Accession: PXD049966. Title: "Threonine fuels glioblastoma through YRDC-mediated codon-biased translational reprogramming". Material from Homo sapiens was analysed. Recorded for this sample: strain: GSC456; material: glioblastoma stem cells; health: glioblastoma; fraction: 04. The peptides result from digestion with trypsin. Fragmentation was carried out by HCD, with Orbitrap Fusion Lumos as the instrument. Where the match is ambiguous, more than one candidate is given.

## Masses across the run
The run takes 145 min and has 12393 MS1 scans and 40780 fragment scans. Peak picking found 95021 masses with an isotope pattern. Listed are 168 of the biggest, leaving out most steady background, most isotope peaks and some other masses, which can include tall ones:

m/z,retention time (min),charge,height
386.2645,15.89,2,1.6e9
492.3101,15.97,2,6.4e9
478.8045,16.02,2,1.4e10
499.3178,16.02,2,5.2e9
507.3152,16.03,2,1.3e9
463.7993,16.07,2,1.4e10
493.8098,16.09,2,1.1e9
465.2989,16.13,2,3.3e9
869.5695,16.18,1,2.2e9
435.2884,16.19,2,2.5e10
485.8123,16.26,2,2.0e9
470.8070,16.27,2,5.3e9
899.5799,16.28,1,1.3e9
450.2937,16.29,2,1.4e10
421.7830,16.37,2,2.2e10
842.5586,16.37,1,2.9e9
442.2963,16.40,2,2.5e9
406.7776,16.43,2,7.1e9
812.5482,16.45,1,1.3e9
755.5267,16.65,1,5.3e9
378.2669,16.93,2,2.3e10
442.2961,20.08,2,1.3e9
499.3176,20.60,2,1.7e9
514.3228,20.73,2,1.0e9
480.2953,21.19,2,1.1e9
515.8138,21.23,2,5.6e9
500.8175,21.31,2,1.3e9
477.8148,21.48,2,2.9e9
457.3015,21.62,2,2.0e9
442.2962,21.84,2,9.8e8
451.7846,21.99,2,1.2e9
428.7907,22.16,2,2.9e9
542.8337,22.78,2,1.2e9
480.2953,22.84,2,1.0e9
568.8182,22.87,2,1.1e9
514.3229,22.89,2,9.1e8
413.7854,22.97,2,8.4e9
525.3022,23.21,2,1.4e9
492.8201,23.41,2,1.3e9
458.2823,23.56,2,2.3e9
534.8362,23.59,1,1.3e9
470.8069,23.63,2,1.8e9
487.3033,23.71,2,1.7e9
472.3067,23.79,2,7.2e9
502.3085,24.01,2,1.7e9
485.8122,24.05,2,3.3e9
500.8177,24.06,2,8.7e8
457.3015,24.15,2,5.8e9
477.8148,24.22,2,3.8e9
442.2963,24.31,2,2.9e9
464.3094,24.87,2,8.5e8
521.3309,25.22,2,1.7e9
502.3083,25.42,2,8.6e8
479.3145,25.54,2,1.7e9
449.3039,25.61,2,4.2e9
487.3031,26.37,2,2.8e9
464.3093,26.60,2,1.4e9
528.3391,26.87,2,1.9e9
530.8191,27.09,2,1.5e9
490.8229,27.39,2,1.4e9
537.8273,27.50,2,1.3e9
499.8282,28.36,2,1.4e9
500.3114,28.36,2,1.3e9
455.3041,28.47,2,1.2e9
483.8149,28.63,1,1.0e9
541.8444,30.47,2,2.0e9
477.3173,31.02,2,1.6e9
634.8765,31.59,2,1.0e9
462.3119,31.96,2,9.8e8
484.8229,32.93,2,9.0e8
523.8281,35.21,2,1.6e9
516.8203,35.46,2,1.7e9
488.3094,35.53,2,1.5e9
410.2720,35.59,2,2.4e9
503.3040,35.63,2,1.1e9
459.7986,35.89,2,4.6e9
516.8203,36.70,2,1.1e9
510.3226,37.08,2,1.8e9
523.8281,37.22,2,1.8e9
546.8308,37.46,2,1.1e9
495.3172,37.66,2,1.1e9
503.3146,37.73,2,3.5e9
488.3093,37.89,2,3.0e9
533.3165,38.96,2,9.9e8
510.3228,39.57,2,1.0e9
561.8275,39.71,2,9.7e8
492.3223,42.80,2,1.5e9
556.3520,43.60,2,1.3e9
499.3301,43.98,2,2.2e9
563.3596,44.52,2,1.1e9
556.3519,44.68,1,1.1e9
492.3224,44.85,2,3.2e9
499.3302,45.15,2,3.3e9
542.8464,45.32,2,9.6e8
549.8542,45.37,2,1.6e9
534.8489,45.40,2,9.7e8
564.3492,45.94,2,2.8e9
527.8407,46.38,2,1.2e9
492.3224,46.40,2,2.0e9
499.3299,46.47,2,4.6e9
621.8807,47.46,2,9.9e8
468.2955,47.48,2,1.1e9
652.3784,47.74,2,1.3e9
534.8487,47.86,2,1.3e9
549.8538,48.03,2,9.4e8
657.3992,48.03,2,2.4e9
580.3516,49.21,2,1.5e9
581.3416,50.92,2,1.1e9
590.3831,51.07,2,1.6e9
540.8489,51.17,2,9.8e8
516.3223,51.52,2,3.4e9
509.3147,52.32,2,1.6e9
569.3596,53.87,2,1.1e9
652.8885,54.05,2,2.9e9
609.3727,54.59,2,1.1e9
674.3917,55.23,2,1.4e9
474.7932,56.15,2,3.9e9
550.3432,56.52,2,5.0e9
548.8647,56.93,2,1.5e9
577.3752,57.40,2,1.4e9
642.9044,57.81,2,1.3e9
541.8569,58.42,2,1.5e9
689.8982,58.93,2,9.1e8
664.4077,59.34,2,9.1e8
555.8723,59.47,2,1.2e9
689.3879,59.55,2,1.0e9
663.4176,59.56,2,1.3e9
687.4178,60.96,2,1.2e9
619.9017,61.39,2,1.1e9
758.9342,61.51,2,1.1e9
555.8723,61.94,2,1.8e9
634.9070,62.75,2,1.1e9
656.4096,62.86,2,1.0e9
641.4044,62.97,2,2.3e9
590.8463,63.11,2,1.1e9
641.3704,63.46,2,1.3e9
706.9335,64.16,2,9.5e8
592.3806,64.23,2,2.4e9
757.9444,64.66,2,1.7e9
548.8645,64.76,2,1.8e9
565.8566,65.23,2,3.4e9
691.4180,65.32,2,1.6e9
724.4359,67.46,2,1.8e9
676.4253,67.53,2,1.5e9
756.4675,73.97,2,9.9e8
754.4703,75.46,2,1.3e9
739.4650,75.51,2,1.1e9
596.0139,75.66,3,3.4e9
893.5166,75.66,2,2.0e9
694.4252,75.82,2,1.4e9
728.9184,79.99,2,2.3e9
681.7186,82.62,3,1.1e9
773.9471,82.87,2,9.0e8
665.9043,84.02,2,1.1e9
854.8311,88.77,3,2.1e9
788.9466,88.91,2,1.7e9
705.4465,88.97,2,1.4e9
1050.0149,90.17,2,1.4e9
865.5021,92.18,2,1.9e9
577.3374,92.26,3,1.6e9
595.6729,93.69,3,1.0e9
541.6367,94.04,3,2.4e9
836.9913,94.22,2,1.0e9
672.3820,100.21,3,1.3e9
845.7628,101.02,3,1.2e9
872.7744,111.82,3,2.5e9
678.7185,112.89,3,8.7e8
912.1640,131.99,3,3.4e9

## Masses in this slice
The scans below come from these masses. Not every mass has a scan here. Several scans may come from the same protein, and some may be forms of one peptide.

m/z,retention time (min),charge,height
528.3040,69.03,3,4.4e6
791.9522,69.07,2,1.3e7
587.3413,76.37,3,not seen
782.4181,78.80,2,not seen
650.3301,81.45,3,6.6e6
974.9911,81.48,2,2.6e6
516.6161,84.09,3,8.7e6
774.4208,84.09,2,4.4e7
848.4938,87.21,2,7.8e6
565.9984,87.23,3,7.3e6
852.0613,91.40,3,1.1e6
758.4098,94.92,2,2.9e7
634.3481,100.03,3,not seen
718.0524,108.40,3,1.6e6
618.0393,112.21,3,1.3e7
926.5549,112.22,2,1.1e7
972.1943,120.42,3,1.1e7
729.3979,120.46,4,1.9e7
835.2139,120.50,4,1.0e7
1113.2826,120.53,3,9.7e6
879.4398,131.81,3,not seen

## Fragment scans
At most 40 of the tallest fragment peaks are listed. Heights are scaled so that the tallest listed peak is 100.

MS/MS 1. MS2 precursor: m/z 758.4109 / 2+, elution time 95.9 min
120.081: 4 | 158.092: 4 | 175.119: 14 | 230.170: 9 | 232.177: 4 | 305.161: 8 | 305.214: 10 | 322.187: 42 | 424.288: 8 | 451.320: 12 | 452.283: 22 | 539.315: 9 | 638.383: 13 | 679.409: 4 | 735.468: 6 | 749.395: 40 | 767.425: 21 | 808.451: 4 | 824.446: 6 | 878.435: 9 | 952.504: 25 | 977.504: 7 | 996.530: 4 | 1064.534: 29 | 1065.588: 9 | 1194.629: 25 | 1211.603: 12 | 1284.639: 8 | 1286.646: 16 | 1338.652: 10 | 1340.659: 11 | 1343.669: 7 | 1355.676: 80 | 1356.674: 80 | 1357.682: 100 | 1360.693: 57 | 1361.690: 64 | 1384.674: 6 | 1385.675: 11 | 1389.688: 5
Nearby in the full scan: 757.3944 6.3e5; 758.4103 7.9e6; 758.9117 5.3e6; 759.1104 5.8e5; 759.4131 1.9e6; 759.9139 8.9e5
Call: (+304.21)-FSVEGQLEFR, 0.99
Identified fragments: {"y2": 322.187, "y6": 749.395, "y9": 1064.534, "b8": 1194.629, "b6": 952.504, "b1": 452.283, "b4": 767.425, "y1": 175.119, "b3": 638.383, "whole tag": 305.214, "b2": 539.315, "y7": 878.435, "b7": 1065.588, "a1": 424.288, "y2-NH3": 305.161, "y8": 977.504, "b5": 824.446, "y1-NH3": 158.092, "imm F": 120.081}

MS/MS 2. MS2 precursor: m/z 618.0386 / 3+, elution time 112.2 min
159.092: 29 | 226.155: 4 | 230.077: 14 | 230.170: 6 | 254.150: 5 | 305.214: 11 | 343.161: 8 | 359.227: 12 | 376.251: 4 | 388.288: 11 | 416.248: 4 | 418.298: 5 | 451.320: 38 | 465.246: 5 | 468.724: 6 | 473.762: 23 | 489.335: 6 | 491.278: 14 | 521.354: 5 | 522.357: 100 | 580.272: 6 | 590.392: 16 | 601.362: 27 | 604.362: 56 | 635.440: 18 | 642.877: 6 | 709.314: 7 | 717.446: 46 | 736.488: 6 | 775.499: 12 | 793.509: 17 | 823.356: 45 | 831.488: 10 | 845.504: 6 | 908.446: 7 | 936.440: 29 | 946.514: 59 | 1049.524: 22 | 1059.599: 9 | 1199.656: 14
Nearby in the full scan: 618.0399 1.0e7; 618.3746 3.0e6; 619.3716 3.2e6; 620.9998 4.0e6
Call: (+304.21)-ADLINN(+0.98)LGTIAK(+304.21), 0.99
Identified fragments: {"y2": 522.357, "b6": 946.514, "b3": 604.362, "b4": 717.446, "y1": 451.320, "y3": 635.440, "y5": 793.509, "b9-H2O": 1199.656, "int(NN(+0.98))": 230.077, "b2": 491.278, "y5-H2O": 775.499, "whole tag": 305.214, "b5": 831.488, "b7": 1059.599, "int(INN(+0.98))": 343.161, "y4": 736.488, "b1": 376.251}

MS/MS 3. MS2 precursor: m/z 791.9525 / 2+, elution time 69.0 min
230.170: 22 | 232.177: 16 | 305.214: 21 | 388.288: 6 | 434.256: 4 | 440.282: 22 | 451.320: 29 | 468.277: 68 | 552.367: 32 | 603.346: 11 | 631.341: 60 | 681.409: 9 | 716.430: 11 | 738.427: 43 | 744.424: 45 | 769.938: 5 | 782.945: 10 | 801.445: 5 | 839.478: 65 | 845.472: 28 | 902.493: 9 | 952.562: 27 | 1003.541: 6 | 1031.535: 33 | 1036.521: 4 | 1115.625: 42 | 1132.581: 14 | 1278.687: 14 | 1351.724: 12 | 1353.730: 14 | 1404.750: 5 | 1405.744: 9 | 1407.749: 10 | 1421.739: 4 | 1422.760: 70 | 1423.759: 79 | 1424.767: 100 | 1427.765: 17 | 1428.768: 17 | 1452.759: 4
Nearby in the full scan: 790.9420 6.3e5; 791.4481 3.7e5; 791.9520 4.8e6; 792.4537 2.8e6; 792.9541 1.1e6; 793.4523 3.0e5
Call: (+304.21)-YYITGETK(+304.21), 0.99
Identified fragments: {"b1": 468.277, "y5": 839.478, "b2": 631.341, "b3": 744.424, "y4": 738.427, "y7": 1115.625, "b6": 1031.535, "y2": 552.367, "y1": 451.320, "b4": 845.472, "y6": 952.562, "a1": 440.282, "whole tag": 305.214, "b7": 1132.581, "a3": 716.430, "a2": 603.346, "parent-H2O^2": 782.945, "b5": 902.493, "y3": 681.409, "a6": 1003.541}

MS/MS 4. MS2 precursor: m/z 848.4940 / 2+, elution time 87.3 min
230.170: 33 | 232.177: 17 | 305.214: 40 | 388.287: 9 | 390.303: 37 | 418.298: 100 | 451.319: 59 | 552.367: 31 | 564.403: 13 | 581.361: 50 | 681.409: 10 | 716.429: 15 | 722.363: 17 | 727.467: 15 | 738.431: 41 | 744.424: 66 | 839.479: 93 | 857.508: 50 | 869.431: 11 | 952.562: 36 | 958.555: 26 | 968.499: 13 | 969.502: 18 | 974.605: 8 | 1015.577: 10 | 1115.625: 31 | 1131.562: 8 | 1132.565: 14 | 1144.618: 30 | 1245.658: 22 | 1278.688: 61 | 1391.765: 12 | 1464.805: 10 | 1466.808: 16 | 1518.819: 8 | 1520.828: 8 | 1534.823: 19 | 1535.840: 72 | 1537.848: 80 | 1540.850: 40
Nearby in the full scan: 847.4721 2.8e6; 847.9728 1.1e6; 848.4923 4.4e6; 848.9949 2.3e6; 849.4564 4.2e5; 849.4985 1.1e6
Relative to scan 3, the neutral mass is about 113.08 Da heavier. Recurring here: scan 3's y1, y2, y3, y4, y5, y6 and y7. Moved by the same mass: scan 3's b1 to 581.361 (b2 here), b2 to 744.424 (b3 here), b3 to 857.508 (b4 here), b4 to 958.555 (b5 here), b5 to 1015.577 (b6 here).
Call: (+304.21)-IYYITGETK(+304.21), 0.99
Identified fragments: {"b1": 418.298, "y5": 839.479, "b3": 744.424, "y8": 1278.688, "y1": 451.319, "b4": 857.508, "b2": 581.361, "y4": 738.431, "whole tag": 305.214, "a1": 390.303, "y6": 952.562, "y2": 552.367, "y7": 1115.625, "b7": 1144.618, "b5": 958.555, "b8": 1245.658, "a3": 716.429, "b6": 1015.577, "y3": 681.409}

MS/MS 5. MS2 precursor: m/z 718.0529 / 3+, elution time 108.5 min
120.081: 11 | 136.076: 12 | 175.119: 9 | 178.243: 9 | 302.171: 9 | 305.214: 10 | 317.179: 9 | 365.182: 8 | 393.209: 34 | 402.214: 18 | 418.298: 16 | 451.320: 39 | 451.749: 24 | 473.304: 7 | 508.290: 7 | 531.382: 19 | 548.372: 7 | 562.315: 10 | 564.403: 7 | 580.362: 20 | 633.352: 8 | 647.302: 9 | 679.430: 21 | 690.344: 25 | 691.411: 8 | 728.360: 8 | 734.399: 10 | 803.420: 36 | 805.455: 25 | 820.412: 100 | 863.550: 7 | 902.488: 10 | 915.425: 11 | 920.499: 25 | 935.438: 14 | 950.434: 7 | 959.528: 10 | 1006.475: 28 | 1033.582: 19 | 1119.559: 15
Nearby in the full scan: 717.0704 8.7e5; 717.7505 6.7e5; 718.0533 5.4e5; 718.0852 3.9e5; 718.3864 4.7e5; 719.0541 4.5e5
Call: (+304.21)-EQATSVLLADPC(+57.02)FQLR, 0.99
Identified fragments: {"y6": 820.412, "b5-H2O": 803.420, "y8": 1006.475, "b6": 920.499, "b7": 1033.582, "y9": 1119.559, "y7": 935.438, "imm F": 120.081, "whole tag": 305.214, "b4": 734.399, "b6-H2O": 902.488, "b2": 562.315, "y1": 175.119, "b3": 633.352}

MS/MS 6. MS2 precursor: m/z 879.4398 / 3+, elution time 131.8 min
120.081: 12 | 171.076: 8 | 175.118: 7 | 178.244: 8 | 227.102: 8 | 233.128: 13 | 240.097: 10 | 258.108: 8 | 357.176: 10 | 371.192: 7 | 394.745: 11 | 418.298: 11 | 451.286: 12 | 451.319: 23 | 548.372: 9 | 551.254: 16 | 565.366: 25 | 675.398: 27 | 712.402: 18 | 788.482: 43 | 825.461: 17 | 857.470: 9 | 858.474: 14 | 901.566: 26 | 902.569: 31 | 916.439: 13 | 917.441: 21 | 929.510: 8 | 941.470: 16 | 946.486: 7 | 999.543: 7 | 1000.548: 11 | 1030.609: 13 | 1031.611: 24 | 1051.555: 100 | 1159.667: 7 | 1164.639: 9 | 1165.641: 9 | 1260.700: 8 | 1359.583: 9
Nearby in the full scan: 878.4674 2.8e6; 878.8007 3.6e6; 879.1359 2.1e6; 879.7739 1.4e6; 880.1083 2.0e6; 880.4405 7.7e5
Call: (+304.21)-FIM(+15.99)DNC(+57.02)EELIPEYLNFIR, 0.90
Identified fragments: {"y8": 1051.555, "b2": 565.366, "b3": 712.402, "y6": 825.461, "b5": 941.470, "imm F": 120.081, "b8": 1359.583, "y9 isotope": 1165.641, "y9": 1164.639, "y10-NH3": 1260.700, "y1": 175.118}

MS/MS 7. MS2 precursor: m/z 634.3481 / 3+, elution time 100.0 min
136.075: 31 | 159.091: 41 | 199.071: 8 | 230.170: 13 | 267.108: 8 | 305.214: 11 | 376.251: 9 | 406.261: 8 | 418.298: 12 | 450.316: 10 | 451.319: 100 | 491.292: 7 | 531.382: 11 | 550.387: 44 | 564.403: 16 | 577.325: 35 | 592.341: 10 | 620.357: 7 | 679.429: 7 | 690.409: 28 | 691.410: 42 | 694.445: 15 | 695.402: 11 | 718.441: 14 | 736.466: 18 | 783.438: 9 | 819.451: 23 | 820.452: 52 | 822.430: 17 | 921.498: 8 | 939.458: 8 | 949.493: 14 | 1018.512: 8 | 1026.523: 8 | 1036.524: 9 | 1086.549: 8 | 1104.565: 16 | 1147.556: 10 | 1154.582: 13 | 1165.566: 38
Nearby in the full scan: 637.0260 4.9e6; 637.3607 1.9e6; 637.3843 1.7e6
Call: (+304.21)-WTVEESEWVK(+304.21), 0.99
Identified fragments: {"y1": 451.319, "b4": 820.452, "y2": 550.387, "b3": 691.410, "imm W": 159.091, "b7": 1165.566, "y3": 736.466, "b5": 949.493, "whole tag": 305.214, "b7-H2O": 1147.556, "b2": 592.341, "b6": 1036.524, "a5": 921.498, "b6-H2O": 1018.512, "b1": 491.292}

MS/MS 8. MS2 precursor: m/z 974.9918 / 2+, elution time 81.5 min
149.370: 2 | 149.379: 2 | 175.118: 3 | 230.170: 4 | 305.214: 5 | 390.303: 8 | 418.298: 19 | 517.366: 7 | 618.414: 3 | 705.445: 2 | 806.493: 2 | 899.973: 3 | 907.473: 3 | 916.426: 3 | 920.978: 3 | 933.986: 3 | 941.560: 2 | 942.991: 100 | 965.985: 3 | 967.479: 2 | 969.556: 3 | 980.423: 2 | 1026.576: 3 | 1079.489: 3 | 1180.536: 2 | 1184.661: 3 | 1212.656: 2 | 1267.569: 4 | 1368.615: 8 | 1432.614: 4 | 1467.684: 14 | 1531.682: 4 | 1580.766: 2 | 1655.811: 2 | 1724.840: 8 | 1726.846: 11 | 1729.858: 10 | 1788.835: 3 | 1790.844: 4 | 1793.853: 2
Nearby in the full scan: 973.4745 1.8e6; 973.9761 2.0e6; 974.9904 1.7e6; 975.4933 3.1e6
Call: (+304.21)-IVTSTYGWTANM(+15.99)ER, 0.98
Identified fragments: {"parent-CH4SO^2": 942.991, "b1": 418.298, "y13-CH4SO": 1467.684, "y12-CH4SO": 1368.615, "a1": 390.303, "b2": 517.366, "whole tag": 305.214, "y11-CH4SO": 1267.569, "y13": 1531.682, "y12": 1432.614, "y8-CH4SO": 916.426, "b3": 618.414, "b7": 1026.576, "y1": 175.118, "y9-CH4SO": 1079.489, "a8": 1184.661, "parent-H2O^2": 965.985, "b6": 969.556, "b5": 806.493, "y10-CH4SO": 1180.536, "b8": 1212.656, "b4": 705.445, "a6": 941.560, "y8": 980.423}

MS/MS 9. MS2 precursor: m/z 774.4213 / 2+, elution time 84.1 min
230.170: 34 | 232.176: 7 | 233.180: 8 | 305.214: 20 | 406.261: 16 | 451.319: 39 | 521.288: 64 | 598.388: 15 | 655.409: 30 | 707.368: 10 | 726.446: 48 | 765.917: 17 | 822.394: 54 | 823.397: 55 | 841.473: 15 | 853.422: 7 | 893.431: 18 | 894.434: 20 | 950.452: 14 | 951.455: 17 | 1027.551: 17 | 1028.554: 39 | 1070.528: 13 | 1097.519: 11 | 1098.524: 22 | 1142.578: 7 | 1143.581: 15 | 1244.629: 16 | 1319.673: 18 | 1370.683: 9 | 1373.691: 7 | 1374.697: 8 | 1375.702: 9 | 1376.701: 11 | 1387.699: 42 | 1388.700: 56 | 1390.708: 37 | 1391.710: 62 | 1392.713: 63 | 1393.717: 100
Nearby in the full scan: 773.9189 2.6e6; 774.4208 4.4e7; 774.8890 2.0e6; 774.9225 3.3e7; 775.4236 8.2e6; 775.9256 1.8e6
Call: (+304.21)-TDWDAGFK(+304.21), 0.99
Identified fragments: {"b2": 521.288, "b4 isotope": 823.397, "b4": 822.394, "y4": 726.446, "y1": 451.319, "y3": 655.409, "whole tag": 305.214, "b5 isotope": 894.434, "b5": 893.431, "b6 isotope": 951.455, "y6": 1027.551, "b1": 406.261, "y5": 841.473, "y2": 598.388, "b6": 950.452, "b7": 1097.519, "b3": 707.368, "y7": 1142.578}

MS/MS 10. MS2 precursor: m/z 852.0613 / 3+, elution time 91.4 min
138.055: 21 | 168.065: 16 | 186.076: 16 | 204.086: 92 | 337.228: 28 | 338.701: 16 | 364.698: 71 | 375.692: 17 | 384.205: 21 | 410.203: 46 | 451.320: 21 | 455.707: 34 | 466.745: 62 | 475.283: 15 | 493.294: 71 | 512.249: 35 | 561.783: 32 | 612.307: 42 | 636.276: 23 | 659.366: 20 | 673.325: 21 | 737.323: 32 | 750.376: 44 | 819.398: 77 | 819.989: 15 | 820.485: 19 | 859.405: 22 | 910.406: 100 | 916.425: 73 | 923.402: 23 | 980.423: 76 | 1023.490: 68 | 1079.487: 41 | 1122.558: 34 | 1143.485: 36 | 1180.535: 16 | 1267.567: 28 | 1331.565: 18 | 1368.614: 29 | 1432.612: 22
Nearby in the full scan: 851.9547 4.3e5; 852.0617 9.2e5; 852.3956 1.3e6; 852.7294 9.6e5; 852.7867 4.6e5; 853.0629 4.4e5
Against scan 8, this peptide measures about 605.19 Da heavier. Shared peaks include that scan's y8 and y12. Moved by the same mass: scan 8's b1 to 1023.490 (b6 here), b2 to 1122.558 (b7 here).
Call: (+304.21)-TSPC(+57.02)C(+57.02)IVTSTYGWTANM(+15.99)ER, 0.99
Identified fragments: {"b5": 910.406, "y8": 980.423, "y8-CH4SO": 916.425, "b2": 493.294, "b6": 1023.490, "b4": 750.376, "y9-CH4SO": 1079.487, "y9": 1143.485, "b7": 1122.558, "y6": 737.323, "y12-CH4SO": 1368.614, "y11-CH4SO": 1267.567, "y7": 923.402, "y5": 636.276, "y7-CH4SO": 859.405, "y12": 1432.612, "y6-CH4SO": 673.325, "y11": 1331.565, "y10-CH4SO": 1180.535, "b2-H2O": 475.283}

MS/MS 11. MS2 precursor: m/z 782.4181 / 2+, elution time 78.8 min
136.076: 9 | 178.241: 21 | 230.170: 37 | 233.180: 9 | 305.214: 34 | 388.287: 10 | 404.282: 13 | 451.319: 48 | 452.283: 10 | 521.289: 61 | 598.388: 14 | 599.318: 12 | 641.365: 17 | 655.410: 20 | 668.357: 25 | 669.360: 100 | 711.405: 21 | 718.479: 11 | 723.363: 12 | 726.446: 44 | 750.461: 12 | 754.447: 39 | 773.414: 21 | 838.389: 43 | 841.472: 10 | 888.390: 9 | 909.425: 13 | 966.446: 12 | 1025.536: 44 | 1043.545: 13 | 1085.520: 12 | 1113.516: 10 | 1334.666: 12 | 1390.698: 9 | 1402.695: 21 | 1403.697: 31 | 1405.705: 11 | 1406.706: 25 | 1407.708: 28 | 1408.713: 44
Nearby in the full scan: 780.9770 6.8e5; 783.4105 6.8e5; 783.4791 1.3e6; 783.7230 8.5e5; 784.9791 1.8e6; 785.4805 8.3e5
Compared with scan 9, this peptide measures about 15.99 Da heavier. The peaks in common include that scan's b2, y1, y2, y3, y4 and y5. Shifted by that mass: that scan's b3 to 723.363, b4 to 838.389, b5 to 909.425, b6 to 966.446, b7 to 1113.516.
Call: (+304.21)-TDW(+15.99)DAGFK(+304.21), 0.90
Identified fragments: {"b2": 521.289, "y1": 451.319, "y6-H2O": 1025.536, "y4": 726.446, "b4": 838.389, "whole tag": 305.214, "parent-H2O^2": 773.414, "y3": 655.410, "y2": 598.388, "y6": 1043.545, "b5": 909.425, "b6": 966.446, "a7": 1085.520, "b3": 723.363, "b7": 1113.516, "y5": 841.472}

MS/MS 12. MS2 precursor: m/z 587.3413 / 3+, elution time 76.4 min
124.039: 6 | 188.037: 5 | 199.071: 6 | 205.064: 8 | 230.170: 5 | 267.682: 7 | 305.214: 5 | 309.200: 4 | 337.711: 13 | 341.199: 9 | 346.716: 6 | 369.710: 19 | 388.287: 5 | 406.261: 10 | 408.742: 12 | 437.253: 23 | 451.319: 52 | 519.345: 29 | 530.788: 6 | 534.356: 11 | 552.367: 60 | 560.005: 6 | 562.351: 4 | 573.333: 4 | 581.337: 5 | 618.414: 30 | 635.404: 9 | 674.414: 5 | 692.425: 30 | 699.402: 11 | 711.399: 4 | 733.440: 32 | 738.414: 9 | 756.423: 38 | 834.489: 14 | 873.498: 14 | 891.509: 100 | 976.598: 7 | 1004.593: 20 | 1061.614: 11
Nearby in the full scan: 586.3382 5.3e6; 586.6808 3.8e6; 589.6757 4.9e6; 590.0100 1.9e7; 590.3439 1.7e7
Call: (+304.21)-TIVDTGIGM(+15.99)TK(+304.21), 0.50; else (+304.21)-TLVDTGIGM(+15.99)TK(+304.21), 0.50
Identified fragments, taking the likeliest candidate: {"b6": 891.509, "y2": 552.367, "y1": 451.319, "y4": 756.423, "b4": 733.440, "y4-CH4SO": 692.425, "b3": 618.414, "b2": 519.345, "b7": 1004.593, "y4-H2O^2": 369.710, "b5": 834.489, "b6-H2O": 873.498, "y3": 699.402, "y2-H2O": 534.356, "b8": 1061.614, "b1": 406.261, "y3-H2O^2": 341.199, "y4-H2O": 738.414, "y3-CH4SO": 635.404, "int(GM(+15.99))": 205.064, "a7": 976.598, "y2-H2O^2": 267.682, "whole tag": 305.214, "parent-H2O^3": 581.337}

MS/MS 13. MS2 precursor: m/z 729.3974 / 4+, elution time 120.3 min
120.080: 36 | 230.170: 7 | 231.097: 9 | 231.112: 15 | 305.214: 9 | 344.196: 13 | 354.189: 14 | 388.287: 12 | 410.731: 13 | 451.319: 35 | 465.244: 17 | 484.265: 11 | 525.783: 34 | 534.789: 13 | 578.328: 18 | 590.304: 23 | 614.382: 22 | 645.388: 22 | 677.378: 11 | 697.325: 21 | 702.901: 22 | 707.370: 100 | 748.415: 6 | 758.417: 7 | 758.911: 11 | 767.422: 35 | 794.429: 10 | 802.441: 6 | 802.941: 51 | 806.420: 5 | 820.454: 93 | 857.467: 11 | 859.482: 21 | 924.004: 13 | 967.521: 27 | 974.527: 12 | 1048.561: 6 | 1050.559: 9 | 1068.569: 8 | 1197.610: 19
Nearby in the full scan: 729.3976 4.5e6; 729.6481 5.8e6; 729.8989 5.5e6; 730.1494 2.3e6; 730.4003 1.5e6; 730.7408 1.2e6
Call: (+304.21)-C(+57.02)LELFTELAEDK(+304.21)ENYK(+304.21), 0.99
Identified fragments: {"b3": 707.370, "b4": 820.454, "y8^2": 802.941, "imm F": 120.080, "y1": 451.319, "y7^2": 767.422, "b5": 967.521, "y6^2": 702.901, "y2": 614.382, "y5^2": 645.388, "y9^2": 859.482, "b7": 1197.610, "b2": 578.328, "b1": 465.244, "y10^2": 924.004, "y11^2": 974.527, "y4": 857.467, "y7-NH3^2": 758.911, "int(EDK(+304.21))": 677.378, "y8-NH3^2": 794.429, "whole tag": 305.214, "b6-H2O": 1050.559, "int(TE)": 231.097, "b6": 1068.569, "y7-H2O^2": 758.417, "int(AEDK(+304.21))": 748.415, "b4-H2O": 802.441, "int(EDK(+304.21)E)": 806.420}

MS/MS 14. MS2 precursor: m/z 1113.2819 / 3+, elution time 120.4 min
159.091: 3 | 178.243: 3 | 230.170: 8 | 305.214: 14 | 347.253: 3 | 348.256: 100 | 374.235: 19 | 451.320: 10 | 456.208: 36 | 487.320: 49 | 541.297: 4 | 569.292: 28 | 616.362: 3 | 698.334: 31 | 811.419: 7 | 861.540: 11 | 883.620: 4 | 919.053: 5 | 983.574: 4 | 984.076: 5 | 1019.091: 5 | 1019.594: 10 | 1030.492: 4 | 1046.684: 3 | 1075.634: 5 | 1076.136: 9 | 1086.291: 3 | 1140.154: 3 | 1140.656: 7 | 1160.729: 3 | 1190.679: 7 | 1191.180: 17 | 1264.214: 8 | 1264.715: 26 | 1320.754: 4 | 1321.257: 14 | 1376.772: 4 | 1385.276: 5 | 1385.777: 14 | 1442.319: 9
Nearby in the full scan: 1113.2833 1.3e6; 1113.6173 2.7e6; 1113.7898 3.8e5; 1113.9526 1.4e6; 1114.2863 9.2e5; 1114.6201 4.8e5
Call: (+304.21)-C(+47.98)LELFTELAEDK(+304.21)ENYK(+304.21)K(+304.21), 0.90
Identified fragments: {"b1": 456.208, "b3": 698.334, "b2": 569.292, "y12^2 isotope": 1191.180, "y15^2 isotope": 1385.777, "whole tag": 305.214, "y6^2": 861.540, "y9^2 isotope": 1019.594, "y1": 451.320, "y10^2 isotope": 1076.136, "y13^2": 1264.214, "y12^2": 1190.679, "b4": 811.419, "y11^2 isotope": 1140.656, "y9^2": 1019.091, "y8^2 isotope": 984.076, "y7^2": 919.053, "y15^2": 1385.276, "y10^2": 1075.634, "a2": 541.297, "y14^2": 1320.754, "y15-NH3^2": 1376.772, "y2": 883.620, "y8^2": 983.574, "y4": 1160.729, "y3": 1046.684, "y11^2": 1140.154}

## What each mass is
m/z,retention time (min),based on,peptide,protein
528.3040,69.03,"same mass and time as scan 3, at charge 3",(+304.21)-YYITGETK(+304.21),HSP90AA1 (or a close relative)
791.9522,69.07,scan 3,(+304.21)-YYITGETK(+304.21),HSP90AA1 (or a close relative)
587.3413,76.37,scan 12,(+304.21)-TIVDTGIGM(+15.99)TK(+304.21) (I or L uncertain),HSP90AA1 (or a close relative)
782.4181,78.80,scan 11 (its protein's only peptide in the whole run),(+304.21)-TDW(+15.99)DAGFK(+304.21),NCBP2 (rests on one peptide)
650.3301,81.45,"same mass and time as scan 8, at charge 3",(+304.21)-IVTSTYGWTANM(+15.99)ER,HSP90AA1 (or a close relative)
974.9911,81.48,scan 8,(+304.21)-IVTSTYGWTANM(+15.99)ER,HSP90AA1 (or a close relative)
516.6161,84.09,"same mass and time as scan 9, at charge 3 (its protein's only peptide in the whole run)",(+304.21)-TDWDAGFK(+304.21),NCBP2 (rests on one peptide)
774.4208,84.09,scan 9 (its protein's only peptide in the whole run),(+304.21)-TDWDAGFK(+304.21),NCBP2 (rests on one peptide)
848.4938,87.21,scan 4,(+304.21)-IYYITGETK(+304.21),HSP90AA1 (or a close relative)
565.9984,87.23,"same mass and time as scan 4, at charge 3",(+304.21)-IYYITGETK(+304.21),HSP90AA1 (or a close relative)
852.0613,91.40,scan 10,(+304.21)-TSPC(+57.02)C(+57.02)IVTSTYGWTANM(+15.99)ER,HSP90AA1
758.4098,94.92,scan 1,(+304.21)-FSVEGQLEFR,HSP90AA1 (or a close relative)
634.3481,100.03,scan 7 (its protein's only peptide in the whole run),(+304.21)-WTVEESEWVK(+304.21),TERF2 (rests on one peptide)
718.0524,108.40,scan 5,(+304.21)-EQATSVLLADPC(+57.02)FQLR,RNF123
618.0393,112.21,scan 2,(+304.21)-ADLINN(+0.98)LGTIAK(+304.21),HSP90AA1 (or a close relative)
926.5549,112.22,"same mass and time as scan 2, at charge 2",(+304.21)-ADLINN(+0.98)LGTIAK(+304.21),HSP90AA1 (or a close relative)
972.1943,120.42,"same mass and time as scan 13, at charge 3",(+304.21)-C(+57.02)LELFTELAEDK(+304.21)ENYK(+304.21),HSP90AA1
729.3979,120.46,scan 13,(+304.21)-C(+57.02)LELFTELAEDK(+304.21)ENYK(+304.21),HSP90AA1
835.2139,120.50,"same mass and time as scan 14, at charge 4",(+304.21)-C(+47.98)LELFTELAEDK(+304.21)ENYK(+304.21)K(+304.21),HSP90AA1
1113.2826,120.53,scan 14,(+304.21)-C(+47.98)LELFTELAEDK(+304.21)ENYK(+304.21)K(+304.21),HSP90AA1
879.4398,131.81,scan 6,(+304.21)-FIM(+15.99)DNC(+57.02)EELIPEYLNFIR,HSP90AA1

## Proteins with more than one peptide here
- Scans 1, 2, 3, 4, 6, 8, 10, 12, 13 and 14: 10 peptides of Heat shock protein HSP 90-alpha (HSP90AA1, P07900). These scans cover residues 90-112, 329-338, 369-386, 420-436, 491-499 and 594-612 of its 732 residues. 6 of the peptides could also come from a close relative.